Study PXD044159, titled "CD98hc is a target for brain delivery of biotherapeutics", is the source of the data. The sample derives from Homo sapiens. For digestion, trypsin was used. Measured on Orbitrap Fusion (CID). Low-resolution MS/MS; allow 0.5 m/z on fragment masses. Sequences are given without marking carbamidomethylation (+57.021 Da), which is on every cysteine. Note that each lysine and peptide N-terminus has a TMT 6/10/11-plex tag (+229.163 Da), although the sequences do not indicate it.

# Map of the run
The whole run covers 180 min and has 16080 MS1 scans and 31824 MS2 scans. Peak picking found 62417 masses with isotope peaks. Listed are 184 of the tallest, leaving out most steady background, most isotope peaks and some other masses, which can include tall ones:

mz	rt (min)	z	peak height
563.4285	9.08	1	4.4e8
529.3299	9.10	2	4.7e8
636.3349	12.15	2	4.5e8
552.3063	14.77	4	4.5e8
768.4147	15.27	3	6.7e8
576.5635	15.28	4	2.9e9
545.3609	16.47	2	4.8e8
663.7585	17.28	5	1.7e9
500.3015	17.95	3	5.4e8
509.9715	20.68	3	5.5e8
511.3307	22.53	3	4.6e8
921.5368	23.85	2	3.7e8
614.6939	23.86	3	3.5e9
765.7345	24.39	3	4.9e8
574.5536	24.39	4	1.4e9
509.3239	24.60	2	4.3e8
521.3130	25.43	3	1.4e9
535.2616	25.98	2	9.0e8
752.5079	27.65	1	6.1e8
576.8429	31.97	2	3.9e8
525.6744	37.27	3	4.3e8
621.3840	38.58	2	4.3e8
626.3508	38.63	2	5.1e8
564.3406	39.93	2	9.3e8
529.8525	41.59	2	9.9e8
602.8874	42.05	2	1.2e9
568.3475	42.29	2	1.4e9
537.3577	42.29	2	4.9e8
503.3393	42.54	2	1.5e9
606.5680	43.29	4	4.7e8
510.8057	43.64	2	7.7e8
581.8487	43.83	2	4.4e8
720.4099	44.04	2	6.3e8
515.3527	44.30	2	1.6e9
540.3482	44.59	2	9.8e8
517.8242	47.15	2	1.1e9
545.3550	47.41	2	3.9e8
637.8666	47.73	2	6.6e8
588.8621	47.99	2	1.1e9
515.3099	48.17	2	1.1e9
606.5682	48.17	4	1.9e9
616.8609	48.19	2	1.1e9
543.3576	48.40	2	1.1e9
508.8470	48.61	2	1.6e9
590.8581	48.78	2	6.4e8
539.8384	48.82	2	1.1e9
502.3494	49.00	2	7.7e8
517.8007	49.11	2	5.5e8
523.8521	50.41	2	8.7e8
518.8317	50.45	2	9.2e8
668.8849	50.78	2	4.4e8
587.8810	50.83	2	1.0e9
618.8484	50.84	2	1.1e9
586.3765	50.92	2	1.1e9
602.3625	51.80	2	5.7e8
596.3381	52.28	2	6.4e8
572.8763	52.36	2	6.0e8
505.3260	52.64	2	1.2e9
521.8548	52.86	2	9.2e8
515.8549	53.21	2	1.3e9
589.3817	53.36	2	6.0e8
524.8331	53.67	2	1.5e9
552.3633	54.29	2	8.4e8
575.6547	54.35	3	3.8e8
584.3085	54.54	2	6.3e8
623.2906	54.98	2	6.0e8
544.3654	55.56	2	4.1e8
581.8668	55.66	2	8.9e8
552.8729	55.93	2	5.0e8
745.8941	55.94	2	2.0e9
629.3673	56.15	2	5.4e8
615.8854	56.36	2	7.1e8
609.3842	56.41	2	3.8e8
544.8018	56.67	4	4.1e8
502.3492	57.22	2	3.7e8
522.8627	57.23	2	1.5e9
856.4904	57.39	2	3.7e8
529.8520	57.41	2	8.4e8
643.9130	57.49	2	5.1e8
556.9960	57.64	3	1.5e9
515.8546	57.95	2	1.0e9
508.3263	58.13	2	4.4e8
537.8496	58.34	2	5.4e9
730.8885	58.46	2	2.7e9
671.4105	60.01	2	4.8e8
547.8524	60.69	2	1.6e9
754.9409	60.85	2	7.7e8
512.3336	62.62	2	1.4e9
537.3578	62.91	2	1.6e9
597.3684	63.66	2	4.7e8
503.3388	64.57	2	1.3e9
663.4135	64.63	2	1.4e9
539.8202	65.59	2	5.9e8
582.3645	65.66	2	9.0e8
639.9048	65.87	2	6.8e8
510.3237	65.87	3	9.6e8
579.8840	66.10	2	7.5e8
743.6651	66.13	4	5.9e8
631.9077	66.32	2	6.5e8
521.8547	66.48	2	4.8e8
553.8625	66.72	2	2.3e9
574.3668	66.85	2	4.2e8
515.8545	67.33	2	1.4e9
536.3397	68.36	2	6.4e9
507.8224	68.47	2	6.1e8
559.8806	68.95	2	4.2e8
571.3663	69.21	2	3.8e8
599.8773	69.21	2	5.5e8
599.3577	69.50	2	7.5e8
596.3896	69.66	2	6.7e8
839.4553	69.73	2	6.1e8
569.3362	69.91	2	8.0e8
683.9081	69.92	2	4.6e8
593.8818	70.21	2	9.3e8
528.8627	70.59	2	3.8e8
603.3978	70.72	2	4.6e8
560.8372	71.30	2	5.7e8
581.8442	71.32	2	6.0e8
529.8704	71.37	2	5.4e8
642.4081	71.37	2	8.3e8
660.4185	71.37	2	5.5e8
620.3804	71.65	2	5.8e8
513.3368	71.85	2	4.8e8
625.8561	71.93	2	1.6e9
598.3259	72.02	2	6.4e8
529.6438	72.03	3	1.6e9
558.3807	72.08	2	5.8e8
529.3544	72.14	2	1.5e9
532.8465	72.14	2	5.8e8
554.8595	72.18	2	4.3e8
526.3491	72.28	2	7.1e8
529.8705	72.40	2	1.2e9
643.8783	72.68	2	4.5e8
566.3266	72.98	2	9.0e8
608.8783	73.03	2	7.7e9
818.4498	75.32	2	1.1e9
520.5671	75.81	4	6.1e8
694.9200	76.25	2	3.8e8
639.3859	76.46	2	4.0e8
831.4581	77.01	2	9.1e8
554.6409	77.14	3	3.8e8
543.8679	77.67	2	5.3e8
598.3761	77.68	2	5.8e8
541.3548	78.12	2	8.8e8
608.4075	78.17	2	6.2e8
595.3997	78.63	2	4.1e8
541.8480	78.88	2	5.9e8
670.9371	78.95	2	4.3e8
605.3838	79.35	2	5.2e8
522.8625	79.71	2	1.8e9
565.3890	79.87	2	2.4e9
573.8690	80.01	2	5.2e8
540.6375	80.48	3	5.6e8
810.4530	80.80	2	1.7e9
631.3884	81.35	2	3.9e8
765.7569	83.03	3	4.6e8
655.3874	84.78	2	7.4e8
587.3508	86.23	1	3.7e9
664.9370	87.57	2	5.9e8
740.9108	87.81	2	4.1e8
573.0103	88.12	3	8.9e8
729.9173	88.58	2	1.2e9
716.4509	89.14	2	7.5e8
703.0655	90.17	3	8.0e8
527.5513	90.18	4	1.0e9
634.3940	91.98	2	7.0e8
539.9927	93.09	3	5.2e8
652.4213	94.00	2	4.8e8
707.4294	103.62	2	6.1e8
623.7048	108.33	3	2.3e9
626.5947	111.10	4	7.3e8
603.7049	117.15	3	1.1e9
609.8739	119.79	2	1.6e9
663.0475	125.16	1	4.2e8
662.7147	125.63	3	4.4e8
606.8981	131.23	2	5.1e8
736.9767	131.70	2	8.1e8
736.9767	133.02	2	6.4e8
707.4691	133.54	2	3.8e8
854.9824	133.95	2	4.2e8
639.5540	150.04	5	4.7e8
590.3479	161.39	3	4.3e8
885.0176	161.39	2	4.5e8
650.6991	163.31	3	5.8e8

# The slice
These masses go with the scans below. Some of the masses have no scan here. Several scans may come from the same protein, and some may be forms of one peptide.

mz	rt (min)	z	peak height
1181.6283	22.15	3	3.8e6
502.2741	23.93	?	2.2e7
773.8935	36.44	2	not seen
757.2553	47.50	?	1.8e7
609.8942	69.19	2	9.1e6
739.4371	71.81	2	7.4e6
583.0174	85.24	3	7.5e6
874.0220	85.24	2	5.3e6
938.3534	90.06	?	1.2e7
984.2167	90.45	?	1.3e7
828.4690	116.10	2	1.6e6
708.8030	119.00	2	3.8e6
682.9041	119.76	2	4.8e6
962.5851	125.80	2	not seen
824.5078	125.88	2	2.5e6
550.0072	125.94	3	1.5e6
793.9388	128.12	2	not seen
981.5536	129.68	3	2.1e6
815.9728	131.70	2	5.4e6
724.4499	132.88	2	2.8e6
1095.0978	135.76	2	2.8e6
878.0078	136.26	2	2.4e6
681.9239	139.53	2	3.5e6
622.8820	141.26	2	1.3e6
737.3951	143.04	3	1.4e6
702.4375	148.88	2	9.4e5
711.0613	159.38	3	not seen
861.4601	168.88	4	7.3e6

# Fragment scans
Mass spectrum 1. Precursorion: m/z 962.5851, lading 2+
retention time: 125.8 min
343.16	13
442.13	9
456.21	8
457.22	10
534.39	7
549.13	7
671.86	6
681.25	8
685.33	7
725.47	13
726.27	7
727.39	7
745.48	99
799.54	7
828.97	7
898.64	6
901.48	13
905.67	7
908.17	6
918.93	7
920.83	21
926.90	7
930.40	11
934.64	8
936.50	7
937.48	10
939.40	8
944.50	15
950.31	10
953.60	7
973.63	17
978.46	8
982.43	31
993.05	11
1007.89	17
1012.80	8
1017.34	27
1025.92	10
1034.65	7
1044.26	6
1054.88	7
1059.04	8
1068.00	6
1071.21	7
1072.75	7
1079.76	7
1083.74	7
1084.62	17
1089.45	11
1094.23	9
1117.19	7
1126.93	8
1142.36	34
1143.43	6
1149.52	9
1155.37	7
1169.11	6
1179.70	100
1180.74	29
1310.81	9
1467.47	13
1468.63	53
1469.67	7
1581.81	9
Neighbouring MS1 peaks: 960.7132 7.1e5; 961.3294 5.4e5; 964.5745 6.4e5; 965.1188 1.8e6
Top hit: ILELLRPDPNTGK (very likely)
From: Splicing factor 3B subunit 3 (SF3B3, Q15393)
Peak annotations: 534.39 [y3]; 745.48 [y5]; 1468.63 [y11]; 1581.81 [y12]; 343.16 [b1]; 456.21 [b2]; 1179.70 [b8]; 939.40 [y7-H2O]; 953.60 [p-H2O 2+]; 1180.74 [b8 isotope]; 1469.67 [y11 isotope]

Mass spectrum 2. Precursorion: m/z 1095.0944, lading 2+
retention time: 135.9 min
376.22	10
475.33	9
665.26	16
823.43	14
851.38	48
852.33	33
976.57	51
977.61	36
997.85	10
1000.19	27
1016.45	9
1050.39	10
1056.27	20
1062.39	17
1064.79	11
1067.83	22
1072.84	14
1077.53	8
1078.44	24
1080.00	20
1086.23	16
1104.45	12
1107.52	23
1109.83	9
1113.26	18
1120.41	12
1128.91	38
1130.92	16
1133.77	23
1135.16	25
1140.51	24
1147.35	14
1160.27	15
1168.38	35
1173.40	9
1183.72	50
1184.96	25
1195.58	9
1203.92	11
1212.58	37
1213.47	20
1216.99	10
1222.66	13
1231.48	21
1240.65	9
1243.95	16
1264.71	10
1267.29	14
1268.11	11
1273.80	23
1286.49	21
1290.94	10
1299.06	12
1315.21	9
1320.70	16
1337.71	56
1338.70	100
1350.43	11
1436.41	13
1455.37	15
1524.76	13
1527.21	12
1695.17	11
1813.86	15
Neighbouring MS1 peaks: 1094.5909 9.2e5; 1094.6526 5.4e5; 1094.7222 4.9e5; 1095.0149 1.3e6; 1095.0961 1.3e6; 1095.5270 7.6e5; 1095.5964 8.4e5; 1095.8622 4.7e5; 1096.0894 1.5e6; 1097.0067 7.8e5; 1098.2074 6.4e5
Top hit: AYSNWPTYPQLYVK as its M+1 isotope (long shot); or AYSNWPTYPQ(deam)LYVK (long shot)
From: Glutaredoxin-3 (GLRX3, O76003), if the peptide is right
Peak annotations for the first candidate: 376.22 [y1]; 475.33 [y2]; 976.57 [y6]; 1240.65 [y8]; 1337.71 [y9]; 665.26 [b4]; 851.38 [b5]; 1212.58 [b8]; 1222.66 [y8-H2O]; 1320.70 [y9-NH3]; 1195.58 [b8-NH3]; 823.43 [a5]; 852.33 [b5 isotope]; 977.61 [y6 isotope]; 1213.47 [b8 isotope]

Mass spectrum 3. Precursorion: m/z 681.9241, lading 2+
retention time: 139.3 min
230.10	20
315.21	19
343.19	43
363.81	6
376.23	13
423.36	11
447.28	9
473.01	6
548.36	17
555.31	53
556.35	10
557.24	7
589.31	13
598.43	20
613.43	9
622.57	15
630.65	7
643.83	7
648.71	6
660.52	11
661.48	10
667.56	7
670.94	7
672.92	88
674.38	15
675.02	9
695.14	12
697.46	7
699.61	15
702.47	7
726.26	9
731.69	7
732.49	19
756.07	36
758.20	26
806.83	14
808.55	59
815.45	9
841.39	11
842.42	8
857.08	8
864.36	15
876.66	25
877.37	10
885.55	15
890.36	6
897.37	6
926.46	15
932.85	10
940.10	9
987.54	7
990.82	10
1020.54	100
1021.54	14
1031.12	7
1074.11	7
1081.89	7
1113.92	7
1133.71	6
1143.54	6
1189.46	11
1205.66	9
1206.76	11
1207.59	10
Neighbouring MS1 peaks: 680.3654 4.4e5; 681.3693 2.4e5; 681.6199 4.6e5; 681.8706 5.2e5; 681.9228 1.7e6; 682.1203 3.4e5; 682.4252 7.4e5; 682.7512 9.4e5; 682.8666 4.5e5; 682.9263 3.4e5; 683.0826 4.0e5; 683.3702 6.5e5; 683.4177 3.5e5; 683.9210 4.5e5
Top hit: LPDFLTAK (near certain)
From: Apoptosis inhibitor 5 (API5, Q9BZZ5)
Peak annotations: 376.23 [y1]; 447.28 [y2]; 548.36 [y3]; 808.55 [y5]; 1020.54 [y7]; 343.19 [b1]; 555.31 [b3]; 702.47 [b4]; 815.45 [b5]; 987.54 [b7]; 315.21 [a1]; 674.38 [a4]; 672.92 [p-H2O 2+]; 556.35 [b3 isotope]; 1021.54 [y7 isotope]

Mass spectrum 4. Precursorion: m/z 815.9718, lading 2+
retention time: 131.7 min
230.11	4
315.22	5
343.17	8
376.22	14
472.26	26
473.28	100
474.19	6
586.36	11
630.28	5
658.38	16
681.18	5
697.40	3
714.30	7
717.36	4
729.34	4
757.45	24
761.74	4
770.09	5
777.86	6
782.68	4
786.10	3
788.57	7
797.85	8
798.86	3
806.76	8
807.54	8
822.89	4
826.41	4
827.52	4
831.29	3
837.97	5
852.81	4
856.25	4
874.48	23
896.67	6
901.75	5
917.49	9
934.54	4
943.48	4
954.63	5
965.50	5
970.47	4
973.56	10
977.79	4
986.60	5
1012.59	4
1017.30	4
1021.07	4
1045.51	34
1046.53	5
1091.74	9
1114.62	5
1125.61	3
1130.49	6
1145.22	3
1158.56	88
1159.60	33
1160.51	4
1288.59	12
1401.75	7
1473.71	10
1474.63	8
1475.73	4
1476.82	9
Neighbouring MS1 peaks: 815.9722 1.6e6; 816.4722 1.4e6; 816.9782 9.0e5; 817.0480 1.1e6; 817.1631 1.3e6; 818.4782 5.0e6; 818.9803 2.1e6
Top hit: LEWVCQIPK (near certain)
From: Lymphocyte antigen 75 (LY75, O60449)
Peak annotations: 376.22 [y1]; 473.28 [y2]; 586.36 [y3]; 874.48 [y5]; 973.56 [y6]; 1159.60 [y7]; 1288.59 [y8]; 343.17 [b1]; 472.26 [b2]; 658.38 [b3]; 757.45 [b4]; 917.49 [b5]; 1045.51 [b6]; 1158.56 [b7]; 697.40 [y4-NH3]; 315.22 [a1]; 630.28 [a3]; 474.19 [y2 isotope]; 1046.53 [b6 isotope]; 1160.51 [y7 isotope]

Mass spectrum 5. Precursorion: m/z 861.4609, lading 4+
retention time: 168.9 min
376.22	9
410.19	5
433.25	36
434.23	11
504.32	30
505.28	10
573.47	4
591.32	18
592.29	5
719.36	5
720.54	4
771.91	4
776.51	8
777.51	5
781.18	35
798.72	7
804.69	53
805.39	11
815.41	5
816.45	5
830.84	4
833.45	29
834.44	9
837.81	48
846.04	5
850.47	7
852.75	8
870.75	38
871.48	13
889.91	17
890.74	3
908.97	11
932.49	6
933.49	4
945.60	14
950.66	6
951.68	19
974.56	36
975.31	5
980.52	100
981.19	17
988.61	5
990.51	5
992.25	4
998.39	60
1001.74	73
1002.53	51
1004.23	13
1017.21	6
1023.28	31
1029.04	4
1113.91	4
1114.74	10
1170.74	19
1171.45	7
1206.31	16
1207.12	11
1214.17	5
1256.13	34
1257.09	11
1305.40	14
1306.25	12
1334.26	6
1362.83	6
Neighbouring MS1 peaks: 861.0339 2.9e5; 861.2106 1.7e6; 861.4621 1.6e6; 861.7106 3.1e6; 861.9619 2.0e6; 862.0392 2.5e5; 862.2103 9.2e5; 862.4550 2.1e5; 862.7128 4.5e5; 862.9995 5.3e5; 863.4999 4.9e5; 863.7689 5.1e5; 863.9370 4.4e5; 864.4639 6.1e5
Top hit: LQDAFSSIGQSCHLDLPQIAVVGGQSAGK as its M+1 isotope (likely); or LQ(deam)DAFSSIGQSCHLDLPQIAVVGGQSAGK (long shot); or LQDAFSSIGQ(deam)SCHLDLPQIAVVGGQSAGK (long shot)
From: Dynamin-2 (DNM2, P50570)
Peak annotations for the first candidate: 376.22 [y1]; 433.25 [y2]; 504.32 [y3]; 591.32 [y4]; 719.36 [y5]; 776.51 [y6]; 833.45 [y7]; 932.49 [y8]; 830.84 [b13 2+]; 1001.74 [b16 2+]; 1170.74 [b19 2+]; 1206.31 [b20 2+]; 1256.13 [b21 2+]; 1305.40 [b22 2+]; 815.41 [y7-H2O]; 434.23 [y2 isotope]; 505.28 [y3 isotope]; 592.29 [y4 isotope]; 834.44 [y7 isotope]; 933.49 [y8 isotope]

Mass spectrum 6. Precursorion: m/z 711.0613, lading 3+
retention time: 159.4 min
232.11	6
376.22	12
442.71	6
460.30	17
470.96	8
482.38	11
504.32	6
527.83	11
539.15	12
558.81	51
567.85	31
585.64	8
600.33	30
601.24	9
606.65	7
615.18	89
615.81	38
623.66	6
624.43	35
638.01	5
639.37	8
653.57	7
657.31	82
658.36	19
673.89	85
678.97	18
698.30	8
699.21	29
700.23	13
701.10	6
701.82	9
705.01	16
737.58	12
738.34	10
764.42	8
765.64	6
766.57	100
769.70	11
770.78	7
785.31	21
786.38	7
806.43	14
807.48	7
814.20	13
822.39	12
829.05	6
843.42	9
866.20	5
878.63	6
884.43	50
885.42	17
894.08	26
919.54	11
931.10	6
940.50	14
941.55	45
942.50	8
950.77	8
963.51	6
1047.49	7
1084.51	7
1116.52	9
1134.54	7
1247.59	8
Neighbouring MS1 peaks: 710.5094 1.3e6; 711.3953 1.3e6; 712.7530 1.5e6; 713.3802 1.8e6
Top hit: GYQEVIQSIVQGPGTLGR (near certain)
From: Rho guanine nucleotide exchange factor 17 (ARHGEF17, Q96PE2)
Peak annotations: 232.11 [y2]; 600.33 [y6]; 657.31 [y7]; 785.31 [y8]; 884.43 [y9]; 442.71 [y9 2+]; 1084.51 [y11]; 606.65 [y12 2+]; 806.43 [b5]; 919.54 [b6]; 460.30 [b6 2+]; 1047.49 [b7]; 1134.54 [b8]; 567.85 [b8 2+]; 1247.59 [b9]; 624.43 [b9 2+]; 673.89 [b10 2+]; 766.57 [b12 2+]; 843.42 [b14 2+]; 894.08 [b15 2+]; 950.77 [b16 2+]; 639.37 [y7-H2O]; 1116.52 [b8-H2O]; 615.18 [b9-H2O 2+]; 941.55 [b16-H2O 2+]; 705.01 [p-H2O 3+]; 601.24 [y6 isotope]; 658.36 [y7 isotope]; 786.38 [y8 isotope]; 807.48 [b5 isotope]; 885.42 [y9 isotope]

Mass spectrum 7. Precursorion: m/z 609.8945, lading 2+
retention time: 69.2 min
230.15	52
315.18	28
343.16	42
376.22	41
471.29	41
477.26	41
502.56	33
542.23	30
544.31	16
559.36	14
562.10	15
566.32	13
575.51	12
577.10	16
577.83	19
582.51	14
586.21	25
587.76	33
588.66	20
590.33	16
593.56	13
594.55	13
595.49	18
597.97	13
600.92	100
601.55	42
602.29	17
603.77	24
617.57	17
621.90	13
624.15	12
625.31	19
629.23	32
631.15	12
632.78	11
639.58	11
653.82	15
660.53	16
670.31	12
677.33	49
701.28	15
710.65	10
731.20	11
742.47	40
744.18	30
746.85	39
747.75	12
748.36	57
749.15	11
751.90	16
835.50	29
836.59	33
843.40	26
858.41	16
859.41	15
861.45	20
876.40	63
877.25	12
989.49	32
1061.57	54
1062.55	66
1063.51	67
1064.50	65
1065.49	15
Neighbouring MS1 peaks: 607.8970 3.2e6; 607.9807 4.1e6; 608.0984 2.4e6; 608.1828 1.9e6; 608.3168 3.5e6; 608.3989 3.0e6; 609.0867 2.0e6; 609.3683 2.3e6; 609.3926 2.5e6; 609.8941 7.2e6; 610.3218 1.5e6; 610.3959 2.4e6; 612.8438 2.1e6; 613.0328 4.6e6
Top hit: LQASLTK (near certain)
From: Homeobox protein cut-like 1 (CUX1, P39880)
Peak annotations: 376.22 [y1]; 477.26 [y2]; 590.33 [y3]; 677.33 [y4]; 748.36 [y5]; 876.40 [y6]; 343.16 [b1]; 471.29 [b2]; 542.23 [b3]; 629.23 [b4]; 742.47 [b5]; 843.40 [b6]; 858.41 [y6-H2O]; 315.18 [a1]; 600.92 [p-H2O 2+]; 877.25 [y6 isotope]

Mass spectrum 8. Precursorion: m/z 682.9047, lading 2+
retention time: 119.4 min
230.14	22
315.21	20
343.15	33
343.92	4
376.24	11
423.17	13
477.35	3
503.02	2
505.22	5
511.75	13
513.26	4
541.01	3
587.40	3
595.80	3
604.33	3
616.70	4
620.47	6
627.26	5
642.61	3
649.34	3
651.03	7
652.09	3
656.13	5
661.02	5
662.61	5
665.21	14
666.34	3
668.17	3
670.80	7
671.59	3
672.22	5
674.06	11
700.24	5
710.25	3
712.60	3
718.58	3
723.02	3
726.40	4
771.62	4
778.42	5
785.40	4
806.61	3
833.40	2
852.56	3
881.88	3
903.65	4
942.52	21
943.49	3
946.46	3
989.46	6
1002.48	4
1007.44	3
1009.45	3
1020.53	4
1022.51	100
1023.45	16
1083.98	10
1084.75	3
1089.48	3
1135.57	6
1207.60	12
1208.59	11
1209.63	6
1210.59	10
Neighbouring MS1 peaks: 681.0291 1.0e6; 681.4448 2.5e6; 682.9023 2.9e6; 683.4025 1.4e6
Top hit: LPFICEK (very likely)
From: Lymphocyte antigen 75 (LY75, O60449)
Peak annotations: 376.24 [y1]; 505.22 [y2]; 665.21 [y3]; 778.42 [y4]; 1022.51 [y6]; 511.75 [y6 2+]; 343.15 [b1]; 587.40 [b3]; 989.46 [b6]; 315.21 [a1]; 674.06 [p-H2O 2+]; 666.34 [y3 isotope]; 1023.45 [y6 isotope]

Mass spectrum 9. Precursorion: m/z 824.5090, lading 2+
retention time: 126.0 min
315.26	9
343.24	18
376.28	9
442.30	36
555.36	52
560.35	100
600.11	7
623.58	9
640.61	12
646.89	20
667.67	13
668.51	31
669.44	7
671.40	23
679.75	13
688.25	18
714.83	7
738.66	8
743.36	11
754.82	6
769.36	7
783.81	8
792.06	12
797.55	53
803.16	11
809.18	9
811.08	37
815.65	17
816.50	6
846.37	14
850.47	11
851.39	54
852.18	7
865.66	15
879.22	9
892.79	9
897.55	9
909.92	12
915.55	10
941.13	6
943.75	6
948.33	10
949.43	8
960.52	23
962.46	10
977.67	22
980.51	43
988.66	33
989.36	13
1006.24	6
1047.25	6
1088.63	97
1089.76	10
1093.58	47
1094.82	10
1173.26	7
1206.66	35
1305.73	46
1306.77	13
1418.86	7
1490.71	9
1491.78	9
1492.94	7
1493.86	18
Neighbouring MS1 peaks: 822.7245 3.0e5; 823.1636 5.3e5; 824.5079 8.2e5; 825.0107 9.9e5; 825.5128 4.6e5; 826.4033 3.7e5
Top hit: IVILEYQPSK (near certain)
From: Splicing factor 3B subunit 3 (SF3B3, Q15393)
Peak annotations: 376.28 [y1]; 560.35 [y3]; 688.25 [y4]; 851.39 [y5]; 980.51 [y6]; 1093.58 [y7]; 1206.66 [y8]; 1305.73 [y9]; 343.24 [b1]; 442.30 [b2]; 555.36 [b3]; 668.51 [b4]; 797.55 [b5]; 960.52 [b6]; 1088.63 [b7]; 671.40 [y4-NH3]; 962.46 [y6-H2O]; 315.26 [a1]; 815.65 [p-H2O 2+]; 669.44 [b4 isotope]; 1089.76 [b7 isotope]; 1306.77 [y9 isotope]

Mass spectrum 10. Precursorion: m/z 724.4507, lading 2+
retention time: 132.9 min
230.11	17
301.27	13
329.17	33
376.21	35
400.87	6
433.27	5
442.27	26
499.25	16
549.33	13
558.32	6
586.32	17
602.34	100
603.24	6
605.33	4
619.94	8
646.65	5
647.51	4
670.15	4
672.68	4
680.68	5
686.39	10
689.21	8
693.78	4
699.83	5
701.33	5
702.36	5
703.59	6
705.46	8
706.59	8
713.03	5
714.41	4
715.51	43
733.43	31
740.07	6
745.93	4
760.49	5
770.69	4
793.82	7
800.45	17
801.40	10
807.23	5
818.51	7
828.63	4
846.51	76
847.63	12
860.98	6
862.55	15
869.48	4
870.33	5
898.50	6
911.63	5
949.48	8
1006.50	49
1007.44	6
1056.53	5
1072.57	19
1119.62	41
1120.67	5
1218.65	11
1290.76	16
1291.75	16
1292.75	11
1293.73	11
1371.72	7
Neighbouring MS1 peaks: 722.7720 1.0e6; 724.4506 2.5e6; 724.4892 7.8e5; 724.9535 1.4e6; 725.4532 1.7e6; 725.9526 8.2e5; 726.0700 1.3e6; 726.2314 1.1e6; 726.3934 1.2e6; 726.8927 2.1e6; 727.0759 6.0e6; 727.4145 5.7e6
Top hit: VLGSFLPEK (near certain)
From: Microtubule-actin cross-linking factor 1, isoforms 1/2/3/4/5 (MACF1, Q9UPN3)
Peak annotations: 376.21 [y1]; 602.34 [y3]; 862.55 [y5]; 949.48 [y6]; 1006.50 [y7]; 1119.62 [y8]; 329.17 [b1]; 442.27 [b2]; 499.25 [b3]; 586.32 [b4]; 733.43 [b5]; 846.51 [b6]; 1072.57 [b8]; 301.27 [a1]; 558.32 [a4]; 705.46 [a5]; 818.51 [a6]; 603.24 [y3 isotope]; 847.63 [b6 isotope]; 1007.44 [y7 isotope]; 1120.67 [y8 isotope]

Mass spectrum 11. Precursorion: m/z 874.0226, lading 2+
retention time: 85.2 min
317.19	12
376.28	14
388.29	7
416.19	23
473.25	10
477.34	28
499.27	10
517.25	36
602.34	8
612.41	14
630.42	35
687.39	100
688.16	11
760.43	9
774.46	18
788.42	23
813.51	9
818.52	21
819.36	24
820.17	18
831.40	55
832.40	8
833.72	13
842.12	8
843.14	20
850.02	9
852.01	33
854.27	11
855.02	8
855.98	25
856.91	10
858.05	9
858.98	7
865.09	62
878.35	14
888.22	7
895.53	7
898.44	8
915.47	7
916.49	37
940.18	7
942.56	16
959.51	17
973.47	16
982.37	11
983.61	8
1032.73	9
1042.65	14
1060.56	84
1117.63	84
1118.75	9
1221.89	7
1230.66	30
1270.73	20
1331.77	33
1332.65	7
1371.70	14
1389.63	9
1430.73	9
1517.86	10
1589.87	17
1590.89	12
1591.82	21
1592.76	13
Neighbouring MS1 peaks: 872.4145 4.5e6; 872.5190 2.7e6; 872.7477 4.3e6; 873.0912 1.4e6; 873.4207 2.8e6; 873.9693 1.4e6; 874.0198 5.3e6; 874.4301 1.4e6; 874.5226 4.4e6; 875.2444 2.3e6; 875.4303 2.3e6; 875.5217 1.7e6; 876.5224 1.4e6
Top hit: SVTLGTQGSPITK (near certain)
From: Rho guanine nucleotide exchange factor 17 (ARHGEF17, Q96PE2)
Peak annotations: 376.28 [y1]; 477.34 [y2]; 774.46 [y5]; 831.40 [y6]; 959.51 [y7]; 1060.56 [y8]; 1117.63 [y9]; 1230.66 [y10]; 1331.77 [y11]; 1430.73 [y12]; 317.19 [b1]; 416.19 [b2]; 517.25 [b3]; 630.42 [b4]; 788.42 [b6]; 916.49 [b7]; 973.47 [b8]; 1270.73 [b11]; 1371.70 [b12]; 813.51 [y6-H2O]; 942.56 [y7-NH3]; 499.27 [b3-H2O]; 612.41 [b4-H2O]; 898.44 [b7-H2O]; 388.29 [a2]; 602.34 [a4]; 760.43 [a6]; 687.39 [y4 or b5]; 1042.65 [y8-H2O or b9-H2O]; 865.09 [p-H2O 2+]; 832.40 [y6 isotope]; 1118.75 [y9 isotope]; 1332.65 [y11 isotope]

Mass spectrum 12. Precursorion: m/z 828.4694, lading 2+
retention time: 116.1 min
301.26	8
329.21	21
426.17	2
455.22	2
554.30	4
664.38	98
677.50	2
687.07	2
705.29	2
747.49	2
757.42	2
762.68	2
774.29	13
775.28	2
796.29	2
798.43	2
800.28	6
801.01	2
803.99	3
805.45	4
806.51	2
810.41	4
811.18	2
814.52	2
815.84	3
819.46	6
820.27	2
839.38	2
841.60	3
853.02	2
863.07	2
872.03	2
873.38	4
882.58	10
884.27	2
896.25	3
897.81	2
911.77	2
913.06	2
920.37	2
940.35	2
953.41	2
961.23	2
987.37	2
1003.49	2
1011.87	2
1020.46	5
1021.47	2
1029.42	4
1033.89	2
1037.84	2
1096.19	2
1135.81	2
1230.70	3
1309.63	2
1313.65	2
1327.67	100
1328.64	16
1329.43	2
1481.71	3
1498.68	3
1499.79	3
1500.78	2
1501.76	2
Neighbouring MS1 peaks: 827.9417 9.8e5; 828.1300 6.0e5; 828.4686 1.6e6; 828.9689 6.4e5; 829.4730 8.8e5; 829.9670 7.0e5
Top hit: VPPLFVPQGTSER (near certain)
From: Protein mono-ADP-ribosyltransferase PARP12 (PARP12, Q9H0J9)
Peak annotations: 774.29 [y7]; 873.38 [y8]; 1020.46 [y9]; 1230.70 [y11]; 1327.67 [y12]; 664.38 [y12 2+]; 329.21 [b1]; 882.58 [b6]; 1481.71 [b12]; 1309.63 [y12-H2O]; 301.26 [a1]; 819.46 [p-H2O 2+]; 775.28 [y7 isotope]; 1021.47 [y9 isotope]; 1328.64 [y12 isotope]

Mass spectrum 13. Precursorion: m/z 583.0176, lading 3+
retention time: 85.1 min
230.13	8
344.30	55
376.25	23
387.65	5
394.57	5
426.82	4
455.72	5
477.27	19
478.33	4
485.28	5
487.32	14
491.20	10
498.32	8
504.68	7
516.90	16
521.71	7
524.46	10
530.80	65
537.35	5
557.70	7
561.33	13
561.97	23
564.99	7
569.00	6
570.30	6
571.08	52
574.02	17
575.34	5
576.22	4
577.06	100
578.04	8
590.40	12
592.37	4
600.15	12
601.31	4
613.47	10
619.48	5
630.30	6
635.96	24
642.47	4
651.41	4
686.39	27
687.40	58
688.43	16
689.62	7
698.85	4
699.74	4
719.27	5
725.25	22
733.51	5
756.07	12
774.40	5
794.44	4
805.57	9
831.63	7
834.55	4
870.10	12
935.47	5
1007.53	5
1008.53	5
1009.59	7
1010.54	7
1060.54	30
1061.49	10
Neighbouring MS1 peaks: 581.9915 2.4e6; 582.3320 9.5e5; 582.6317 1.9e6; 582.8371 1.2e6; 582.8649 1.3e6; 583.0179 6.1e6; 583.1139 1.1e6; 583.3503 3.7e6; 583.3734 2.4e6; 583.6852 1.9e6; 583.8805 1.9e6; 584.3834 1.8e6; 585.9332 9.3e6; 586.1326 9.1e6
The same neutral mass as scan 11, in a different charge state and at about the same time. The peaks in common include scan 11's b4, y1, y2 and y5.
Top hit: SVTLGTQGSPITK (near certain)
From: Rho guanine nucleotide exchange factor 17 (ARHGEF17, Q96PE2)
Peak annotations: 376.25 [y1]; 477.27 [y2]; 590.40 [y3]; 774.40 [y5]; 630.30 [b4]; 487.32 [b8 2+]; 635.96 [b11 2+]; 686.39 [b12 2+]; 570.30 [b10-H2O 2+]; 344.30 [y4 2+ or b5 2+]; 530.80 [y8 2+ or b9 2+]; 687.40 [y4 or b5]; 1060.54 [y8 or b9]; 577.06 [p-H2O 3+]

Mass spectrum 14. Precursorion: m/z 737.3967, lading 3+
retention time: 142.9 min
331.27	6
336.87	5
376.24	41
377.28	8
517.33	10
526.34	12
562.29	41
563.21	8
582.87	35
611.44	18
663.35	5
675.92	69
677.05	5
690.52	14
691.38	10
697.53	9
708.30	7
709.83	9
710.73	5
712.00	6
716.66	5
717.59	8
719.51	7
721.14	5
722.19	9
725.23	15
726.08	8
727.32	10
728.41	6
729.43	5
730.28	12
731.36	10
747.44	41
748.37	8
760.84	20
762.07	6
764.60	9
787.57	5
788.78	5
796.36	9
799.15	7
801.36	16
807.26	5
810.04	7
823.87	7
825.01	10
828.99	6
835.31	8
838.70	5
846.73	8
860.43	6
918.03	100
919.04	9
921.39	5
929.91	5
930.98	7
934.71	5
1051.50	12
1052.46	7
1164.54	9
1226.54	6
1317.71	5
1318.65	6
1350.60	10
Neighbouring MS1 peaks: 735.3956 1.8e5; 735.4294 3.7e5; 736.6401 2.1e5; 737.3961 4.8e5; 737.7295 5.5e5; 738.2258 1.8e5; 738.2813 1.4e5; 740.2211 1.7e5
Top hit: TPNCVSYLGELGQWK (near certain)
From: Lymphocyte antigen 75 (LY75, O60449)
Peak annotations: 376.24 [y1]; 562.29 [y2]; 690.52 [y3]; 747.44 [y4]; 860.43 [y5]; 835.31 [y12 2+]; 331.27 [b1]; 801.36 [b5]; 1051.50 [b7]; 526.34 [b7 2+]; 1164.54 [b8]; 582.87 [b8 2+]; 611.44 [b9 2+]; 1350.60 [b10]; 675.92 [b10 2+]; 760.84 [b12 2+]; 825.01 [b13 2+]; 918.03 [b14 2+]; 730.28 [y4-NH3]; 517.33 [b7-H2O 2+]; 377.28 [y1 isotope]; 563.21 [y2 isotope]; 748.37 [y4 isotope]; 1052.46 [b7 isotope]

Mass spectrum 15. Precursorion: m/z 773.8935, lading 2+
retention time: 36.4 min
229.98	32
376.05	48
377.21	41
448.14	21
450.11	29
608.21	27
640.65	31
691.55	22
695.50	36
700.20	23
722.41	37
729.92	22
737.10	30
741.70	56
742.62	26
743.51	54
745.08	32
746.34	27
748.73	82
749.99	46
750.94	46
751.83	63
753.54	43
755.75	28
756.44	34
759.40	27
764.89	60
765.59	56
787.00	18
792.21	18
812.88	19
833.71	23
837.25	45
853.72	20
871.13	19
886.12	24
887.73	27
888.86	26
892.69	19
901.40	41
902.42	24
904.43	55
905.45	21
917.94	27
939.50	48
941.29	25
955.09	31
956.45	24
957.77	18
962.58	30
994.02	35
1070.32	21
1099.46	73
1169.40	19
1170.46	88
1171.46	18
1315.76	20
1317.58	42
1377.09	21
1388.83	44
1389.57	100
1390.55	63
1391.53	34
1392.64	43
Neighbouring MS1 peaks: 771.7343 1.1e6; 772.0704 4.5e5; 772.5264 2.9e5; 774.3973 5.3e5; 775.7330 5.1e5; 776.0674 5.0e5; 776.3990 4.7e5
Top hit: FACSTCNTK (near certain)
From: LIM and senescent cell antigen-like-containing domain protein 1 (LIMS1, P48059)
Peak annotations: 939.50 [y6]; 1099.46 [y7]; 1170.46 [y8]; 448.14 [b2]; 608.21 [b3]; 695.50 [b4]; 956.45 [b6]; 1070.32 [b7]; 376.05 [y1 or y4 2+]; 764.89 [p-H2O 2+]

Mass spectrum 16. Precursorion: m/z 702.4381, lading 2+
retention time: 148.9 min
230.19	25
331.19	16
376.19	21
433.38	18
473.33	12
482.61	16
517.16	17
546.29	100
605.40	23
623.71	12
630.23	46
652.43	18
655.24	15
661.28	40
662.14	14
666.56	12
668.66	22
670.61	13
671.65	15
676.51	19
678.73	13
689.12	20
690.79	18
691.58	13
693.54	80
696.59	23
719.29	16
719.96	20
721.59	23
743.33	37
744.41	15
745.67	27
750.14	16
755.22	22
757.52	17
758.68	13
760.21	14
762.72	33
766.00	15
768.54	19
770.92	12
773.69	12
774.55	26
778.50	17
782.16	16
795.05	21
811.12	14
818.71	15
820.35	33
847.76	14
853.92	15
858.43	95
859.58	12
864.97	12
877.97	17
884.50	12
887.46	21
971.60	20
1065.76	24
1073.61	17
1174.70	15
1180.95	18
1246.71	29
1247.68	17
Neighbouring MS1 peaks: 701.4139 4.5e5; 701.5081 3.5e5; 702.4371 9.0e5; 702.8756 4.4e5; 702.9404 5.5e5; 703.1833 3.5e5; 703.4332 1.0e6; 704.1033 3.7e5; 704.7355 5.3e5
Top hit: TWLIDLGK (near certain)
From: Lymphocyte antigen 75 (LY75, O60449)
Peak annotations: 376.19 [y1]; 546.29 [y3]; 661.28 [y4]; 774.55 [y5]; 887.46 [y6]; 1073.61 [y7]; 517.16 [b2]; 630.23 [b3]; 743.33 [b4]; 858.43 [b5]; 971.60 [b6]; 331.19 [b1 or y4 2+]; 693.54 [p-H2O 2+]; 662.14 [y4 isotope]; 744.41 [b4 isotope]; 859.58 [b5 isotope]

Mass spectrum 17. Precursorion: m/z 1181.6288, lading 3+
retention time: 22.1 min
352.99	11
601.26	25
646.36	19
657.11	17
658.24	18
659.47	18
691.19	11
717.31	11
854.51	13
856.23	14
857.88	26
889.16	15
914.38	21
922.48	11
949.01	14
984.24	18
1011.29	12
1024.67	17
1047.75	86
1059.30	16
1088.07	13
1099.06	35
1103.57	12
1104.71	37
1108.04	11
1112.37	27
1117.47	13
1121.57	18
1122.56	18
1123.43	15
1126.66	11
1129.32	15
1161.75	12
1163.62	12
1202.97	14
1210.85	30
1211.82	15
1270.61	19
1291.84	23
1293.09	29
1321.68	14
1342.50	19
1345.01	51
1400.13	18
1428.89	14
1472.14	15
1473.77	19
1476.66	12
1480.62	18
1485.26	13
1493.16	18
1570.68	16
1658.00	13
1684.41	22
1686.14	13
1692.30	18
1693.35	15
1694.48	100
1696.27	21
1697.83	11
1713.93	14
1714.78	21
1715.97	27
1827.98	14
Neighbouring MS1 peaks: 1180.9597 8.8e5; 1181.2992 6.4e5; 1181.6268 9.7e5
Top hit: unknown

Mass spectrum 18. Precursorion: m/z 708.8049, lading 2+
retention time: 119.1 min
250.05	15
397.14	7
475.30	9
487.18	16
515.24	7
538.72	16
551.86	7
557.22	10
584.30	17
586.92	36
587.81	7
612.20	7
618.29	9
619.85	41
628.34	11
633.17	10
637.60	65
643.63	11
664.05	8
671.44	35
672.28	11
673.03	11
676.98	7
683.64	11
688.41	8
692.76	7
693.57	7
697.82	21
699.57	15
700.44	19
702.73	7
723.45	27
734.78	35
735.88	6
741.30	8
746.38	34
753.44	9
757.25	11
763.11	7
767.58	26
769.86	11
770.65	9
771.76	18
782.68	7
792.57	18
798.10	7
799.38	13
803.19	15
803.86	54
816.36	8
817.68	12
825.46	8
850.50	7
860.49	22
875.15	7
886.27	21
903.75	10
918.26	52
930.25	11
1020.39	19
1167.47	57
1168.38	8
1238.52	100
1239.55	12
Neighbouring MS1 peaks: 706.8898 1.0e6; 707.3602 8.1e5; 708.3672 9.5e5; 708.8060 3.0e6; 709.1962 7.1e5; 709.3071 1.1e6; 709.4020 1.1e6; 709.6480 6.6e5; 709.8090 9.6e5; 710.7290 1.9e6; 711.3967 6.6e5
Top hit: AWCVNCFAC (near certain)
From: LIM and senescent cell antigen-like-containing domain protein 1 (LIMS1, P48059)
Peak annotations: 250.05 [y2]; 397.14 [y3]; 557.22 [y4]; 671.44 [y5]; 930.25 [y7]; 487.18 [b2]; 746.38 [b4]; 860.49 [b5]; 1020.39 [b6]; 1167.47 [b7]; 1238.52 [b8]; 672.28 [y5 isotope]; 1168.38 [b7 isotope]; 1239.55 [b8 isotope]

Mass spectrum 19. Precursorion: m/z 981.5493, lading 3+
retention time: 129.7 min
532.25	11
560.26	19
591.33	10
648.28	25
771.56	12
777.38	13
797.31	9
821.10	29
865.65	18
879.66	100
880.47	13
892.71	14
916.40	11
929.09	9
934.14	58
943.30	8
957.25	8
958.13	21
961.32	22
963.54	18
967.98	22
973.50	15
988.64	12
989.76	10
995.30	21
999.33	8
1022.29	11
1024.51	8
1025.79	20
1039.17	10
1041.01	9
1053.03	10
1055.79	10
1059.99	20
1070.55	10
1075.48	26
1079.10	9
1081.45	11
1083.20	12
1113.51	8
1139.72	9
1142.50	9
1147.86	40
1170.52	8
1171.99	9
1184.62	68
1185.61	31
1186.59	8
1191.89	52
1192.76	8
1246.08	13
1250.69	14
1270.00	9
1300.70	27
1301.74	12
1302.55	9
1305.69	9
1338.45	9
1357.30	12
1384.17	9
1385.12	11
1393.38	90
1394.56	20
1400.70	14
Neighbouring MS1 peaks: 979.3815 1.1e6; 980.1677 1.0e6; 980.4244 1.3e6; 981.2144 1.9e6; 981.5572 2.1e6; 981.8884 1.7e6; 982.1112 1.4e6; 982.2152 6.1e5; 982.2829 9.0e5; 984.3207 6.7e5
Top hit: LGCPGFTLPEVKPNPVEGGASK as its M+1 isotope (very likely)
From: Glutamate--cysteine ligase catalytic subunit (GCLC, P48506)
Peak annotations: 591.33 [y4]; 648.28 [y5]; 777.38 [y6]; 973.50 [y8]; 1184.62 [y10]; 771.56 [y11 2+]; 821.10 [y12 2+]; 934.14 [y14 2+]; 1041.01 [y16 2+]; 1191.89 [y19 2+]; 1300.70 [y21 2+]; 560.26 [b3]; 1075.48 [b8]; 1400.70 [b11]; 879.66 [b12 2+]; 1083.20 [b16 2+]; 1147.86 [b17 2+]; 1070.55 [y9-NH3]; 1024.51 [b15-H2O 2+]; 532.25 [a3]; 1185.61 [y10 isotope]

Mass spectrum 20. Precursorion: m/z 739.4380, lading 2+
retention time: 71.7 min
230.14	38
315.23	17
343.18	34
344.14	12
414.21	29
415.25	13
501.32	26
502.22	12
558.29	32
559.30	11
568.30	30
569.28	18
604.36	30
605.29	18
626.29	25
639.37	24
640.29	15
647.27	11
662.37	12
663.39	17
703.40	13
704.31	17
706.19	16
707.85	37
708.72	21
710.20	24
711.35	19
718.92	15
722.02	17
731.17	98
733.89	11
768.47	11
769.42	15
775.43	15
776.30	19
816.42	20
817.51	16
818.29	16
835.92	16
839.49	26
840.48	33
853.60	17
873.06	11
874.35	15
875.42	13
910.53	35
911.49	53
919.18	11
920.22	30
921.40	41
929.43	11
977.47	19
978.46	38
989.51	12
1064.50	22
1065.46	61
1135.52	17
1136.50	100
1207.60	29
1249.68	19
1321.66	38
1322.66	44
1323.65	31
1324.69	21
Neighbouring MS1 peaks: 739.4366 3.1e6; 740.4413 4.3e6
Top hit: LASGPLAAPAQPR (near certain)
From: Rho guanine nucleotide exchange factor 17 (ARHGEF17, Q96PE2)
Peak annotations: 568.30 [y5]; 639.37 [y6]; 977.47 [y10]; 1064.50 [y11]; 1135.52 [y12]; 343.18 [b1]; 414.21 [b2]; 501.32 [b3]; 558.29 [b4]; 768.47 [b6]; 839.49 [b7]; 910.53 [b8]; 989.51 [b9-H2O]; 315.23 [a1]; 502.22 [b3 isotope]; 559.30 [b4 isotope]

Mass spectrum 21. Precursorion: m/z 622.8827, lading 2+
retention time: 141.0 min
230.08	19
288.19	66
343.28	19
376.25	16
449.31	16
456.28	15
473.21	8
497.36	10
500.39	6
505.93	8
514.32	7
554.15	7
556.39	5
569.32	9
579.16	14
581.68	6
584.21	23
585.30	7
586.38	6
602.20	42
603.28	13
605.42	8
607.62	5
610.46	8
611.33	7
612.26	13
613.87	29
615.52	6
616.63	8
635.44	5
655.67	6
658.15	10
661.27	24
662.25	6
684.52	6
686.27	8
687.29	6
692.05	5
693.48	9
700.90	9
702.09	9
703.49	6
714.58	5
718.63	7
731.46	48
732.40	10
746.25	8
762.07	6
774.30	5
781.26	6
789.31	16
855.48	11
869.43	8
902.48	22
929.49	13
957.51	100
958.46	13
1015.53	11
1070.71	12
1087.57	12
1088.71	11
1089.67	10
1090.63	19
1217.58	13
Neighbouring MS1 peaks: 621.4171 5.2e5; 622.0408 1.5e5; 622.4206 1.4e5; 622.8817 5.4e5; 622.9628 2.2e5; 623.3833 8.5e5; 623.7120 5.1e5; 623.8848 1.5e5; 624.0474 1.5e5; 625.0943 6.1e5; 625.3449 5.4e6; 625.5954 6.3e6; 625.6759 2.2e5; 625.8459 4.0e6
Top hit: LLQFPELR (near certain)
From: E1A-binding protein p400 (EP400, Q96L91)
Peak annotations: 288.19 [y2]; 514.32 [y4]; 661.27 [y5]; 789.31 [y6]; 902.48 [y7]; 343.28 [b1]; 456.28 [b2]; 584.21 [b3]; 731.46 [b4]; 957.51 [b6]; 1070.71 [b7]; 556.39 [a3]; 703.49 [a4]; 929.49 [a6]; 613.87 [p-H2O 2+]; 585.30 [b3 isotope]; 662.25 [y5 isotope]; 732.40 [b4 isotope]; 958.46 [b6 isotope]

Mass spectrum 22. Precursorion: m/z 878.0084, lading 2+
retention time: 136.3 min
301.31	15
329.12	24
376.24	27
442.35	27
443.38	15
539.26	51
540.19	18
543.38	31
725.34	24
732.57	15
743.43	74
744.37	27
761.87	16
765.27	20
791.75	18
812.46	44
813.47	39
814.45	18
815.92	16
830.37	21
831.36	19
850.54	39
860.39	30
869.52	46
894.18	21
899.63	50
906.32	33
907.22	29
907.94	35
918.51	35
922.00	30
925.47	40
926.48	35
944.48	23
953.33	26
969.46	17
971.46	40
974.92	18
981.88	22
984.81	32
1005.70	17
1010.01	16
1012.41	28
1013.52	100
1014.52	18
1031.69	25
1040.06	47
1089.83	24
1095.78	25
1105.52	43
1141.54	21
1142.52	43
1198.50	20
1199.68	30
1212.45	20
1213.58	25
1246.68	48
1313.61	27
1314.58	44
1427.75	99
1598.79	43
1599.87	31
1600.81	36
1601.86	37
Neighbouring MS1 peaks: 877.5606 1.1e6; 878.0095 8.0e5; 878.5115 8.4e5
Top hit: VLTAESLSWYK (near certain)
From: Dynamin-2 (DNM2, P50570) (or a close relative)
Peak annotations: 376.24 [y1]; 539.26 [y2]; 725.34 [y3]; 812.46 [y4]; 925.47 [y5]; 1012.41 [y6]; 1141.54 [y7]; 1313.61 [y9]; 329.12 [b1]; 442.35 [b2]; 543.38 [b3]; 743.43 [b5]; 830.37 [b6]; 301.31 [a1]; 540.19 [y2 isotope]; 744.37 [b5 isotope]

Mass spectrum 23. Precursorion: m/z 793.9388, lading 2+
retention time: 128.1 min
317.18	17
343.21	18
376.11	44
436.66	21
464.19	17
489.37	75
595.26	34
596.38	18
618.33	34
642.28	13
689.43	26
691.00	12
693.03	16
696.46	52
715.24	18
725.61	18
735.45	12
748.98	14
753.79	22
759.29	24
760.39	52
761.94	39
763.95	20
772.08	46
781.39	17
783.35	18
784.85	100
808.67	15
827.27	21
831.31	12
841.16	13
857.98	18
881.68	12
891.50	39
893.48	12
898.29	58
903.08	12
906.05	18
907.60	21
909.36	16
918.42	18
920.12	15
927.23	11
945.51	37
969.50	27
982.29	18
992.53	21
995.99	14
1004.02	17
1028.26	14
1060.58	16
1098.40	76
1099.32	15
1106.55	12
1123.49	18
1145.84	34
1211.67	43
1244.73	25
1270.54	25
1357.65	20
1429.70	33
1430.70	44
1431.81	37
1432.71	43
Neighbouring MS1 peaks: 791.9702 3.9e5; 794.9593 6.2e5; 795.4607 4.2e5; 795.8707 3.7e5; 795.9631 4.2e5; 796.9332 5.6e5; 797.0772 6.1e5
Top hit: SFMTMAAEIK (near certain)
From: Ras-related protein Rab-1A (RAB1A, P62820)
Peak annotations: 376.11 [y1]; 489.37 [y2]; 618.33 [y3]; 689.43 [y4]; 760.39 [y5]; 891.50 [y6]; 992.53 [y7]; 1123.49 [y8]; 1270.54 [y9]; 317.18 [b1]; 464.19 [b2]; 595.26 [b3]; 696.46 [b4]; 827.27 [b5]; 898.29 [b6]; 969.50 [b7]; 1098.40 [b8]; 1211.67 [b9]; 1106.55 [y8-NH3]; 784.85 [p-H2O 2+]; 1099.32 [b8 isotope]

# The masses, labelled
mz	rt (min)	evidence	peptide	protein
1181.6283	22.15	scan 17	unknown	-
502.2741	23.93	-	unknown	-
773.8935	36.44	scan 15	FACSTCNTK	LIMS1
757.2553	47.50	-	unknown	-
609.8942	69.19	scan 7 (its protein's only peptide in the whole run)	LQASLTK	CUX1 (rests on one peptide)
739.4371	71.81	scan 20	LASGPLAAPAQPR	ARHGEF17
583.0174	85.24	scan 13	SVTLGTQGSPITK	ARHGEF17
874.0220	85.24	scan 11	SVTLGTQGSPITK	ARHGEF17
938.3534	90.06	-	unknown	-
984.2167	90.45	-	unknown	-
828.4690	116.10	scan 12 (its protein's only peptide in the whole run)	VPPLFVPQGTSER	PARP12 (rests on one peptide)
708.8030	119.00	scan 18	AWCVNCFAC	LIMS1
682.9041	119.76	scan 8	LPFICEK	LY75
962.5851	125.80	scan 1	ILELLRPDPNTGK	SF3B3
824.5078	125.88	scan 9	IVILEYQPSK	SF3B3
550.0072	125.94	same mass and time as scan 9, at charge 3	IVILEYQPSK	SF3B3
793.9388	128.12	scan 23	SFMTMAAEIK	RAB1A
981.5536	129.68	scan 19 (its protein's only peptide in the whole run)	LGCPGFTLPEVKPNPVEGGASK as its M+1 isotope	GCLC (rests on one peptide)
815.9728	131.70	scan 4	LEWVCQIPK	LY75
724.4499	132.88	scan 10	VLGSFLPEK	MACF1
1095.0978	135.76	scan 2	AYSNWPTYPQLYVK as its M+1 isotope (only a guess)	GLRX3, if the peptide is right
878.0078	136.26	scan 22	VLTAESLSWYK	DNM2 (or a close relative)
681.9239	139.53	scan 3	LPDFLTAK	API5
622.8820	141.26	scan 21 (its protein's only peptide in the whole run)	LLQFPELR	EP400 (rests on one peptide)
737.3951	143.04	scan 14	TPNCVSYLGELGQWK	LY75
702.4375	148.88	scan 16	TWLIDLGK	LY75
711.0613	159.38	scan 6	GYQEVIQSIVQGPGTLGR	ARHGEF17
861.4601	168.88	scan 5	LQDAFSSIGQSCHLDLPQIAVVGGQSAGK as its M+1 isotope (modification uncertain)	DNM2

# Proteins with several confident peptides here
- Scans 1 and 9: 2 peptides of Splicing factor 3B subunit 3 (SF3B3, Q15393). These scans cover residues 37-49 and 87-96 of its 1217 residues.
- Scans 4, 8, 14 and 16: 4 peptides of Lymphocyte antigen 75 (LY75, O60449). These scans cover residues 459-473, 786-794, 911-918 and 926-932 of its 1722 residues.
- Scans 5 and 22: 2 peptides of Dynamin-2 (DNM2, P50570). These scans cover residues 16-44 and 544-554 of its 870 residues. 1 of the peptides could also come from a close relative.
- Scans 6, 11, 13 and 20: 3 peptides of Rho guanine nucleotide exchange factor 17 (ARHGEF17, Q96PE2). These scans cover residues 61-73, 795-812 and 1811-1823 of its 2063 residues.
- Scans 15 and 18: 2 peptides of LIM and senescent cell antigen-like-containing domain protein 1 (LIMS1, P48059). These scans cover residues 270-284 of its 325 residues.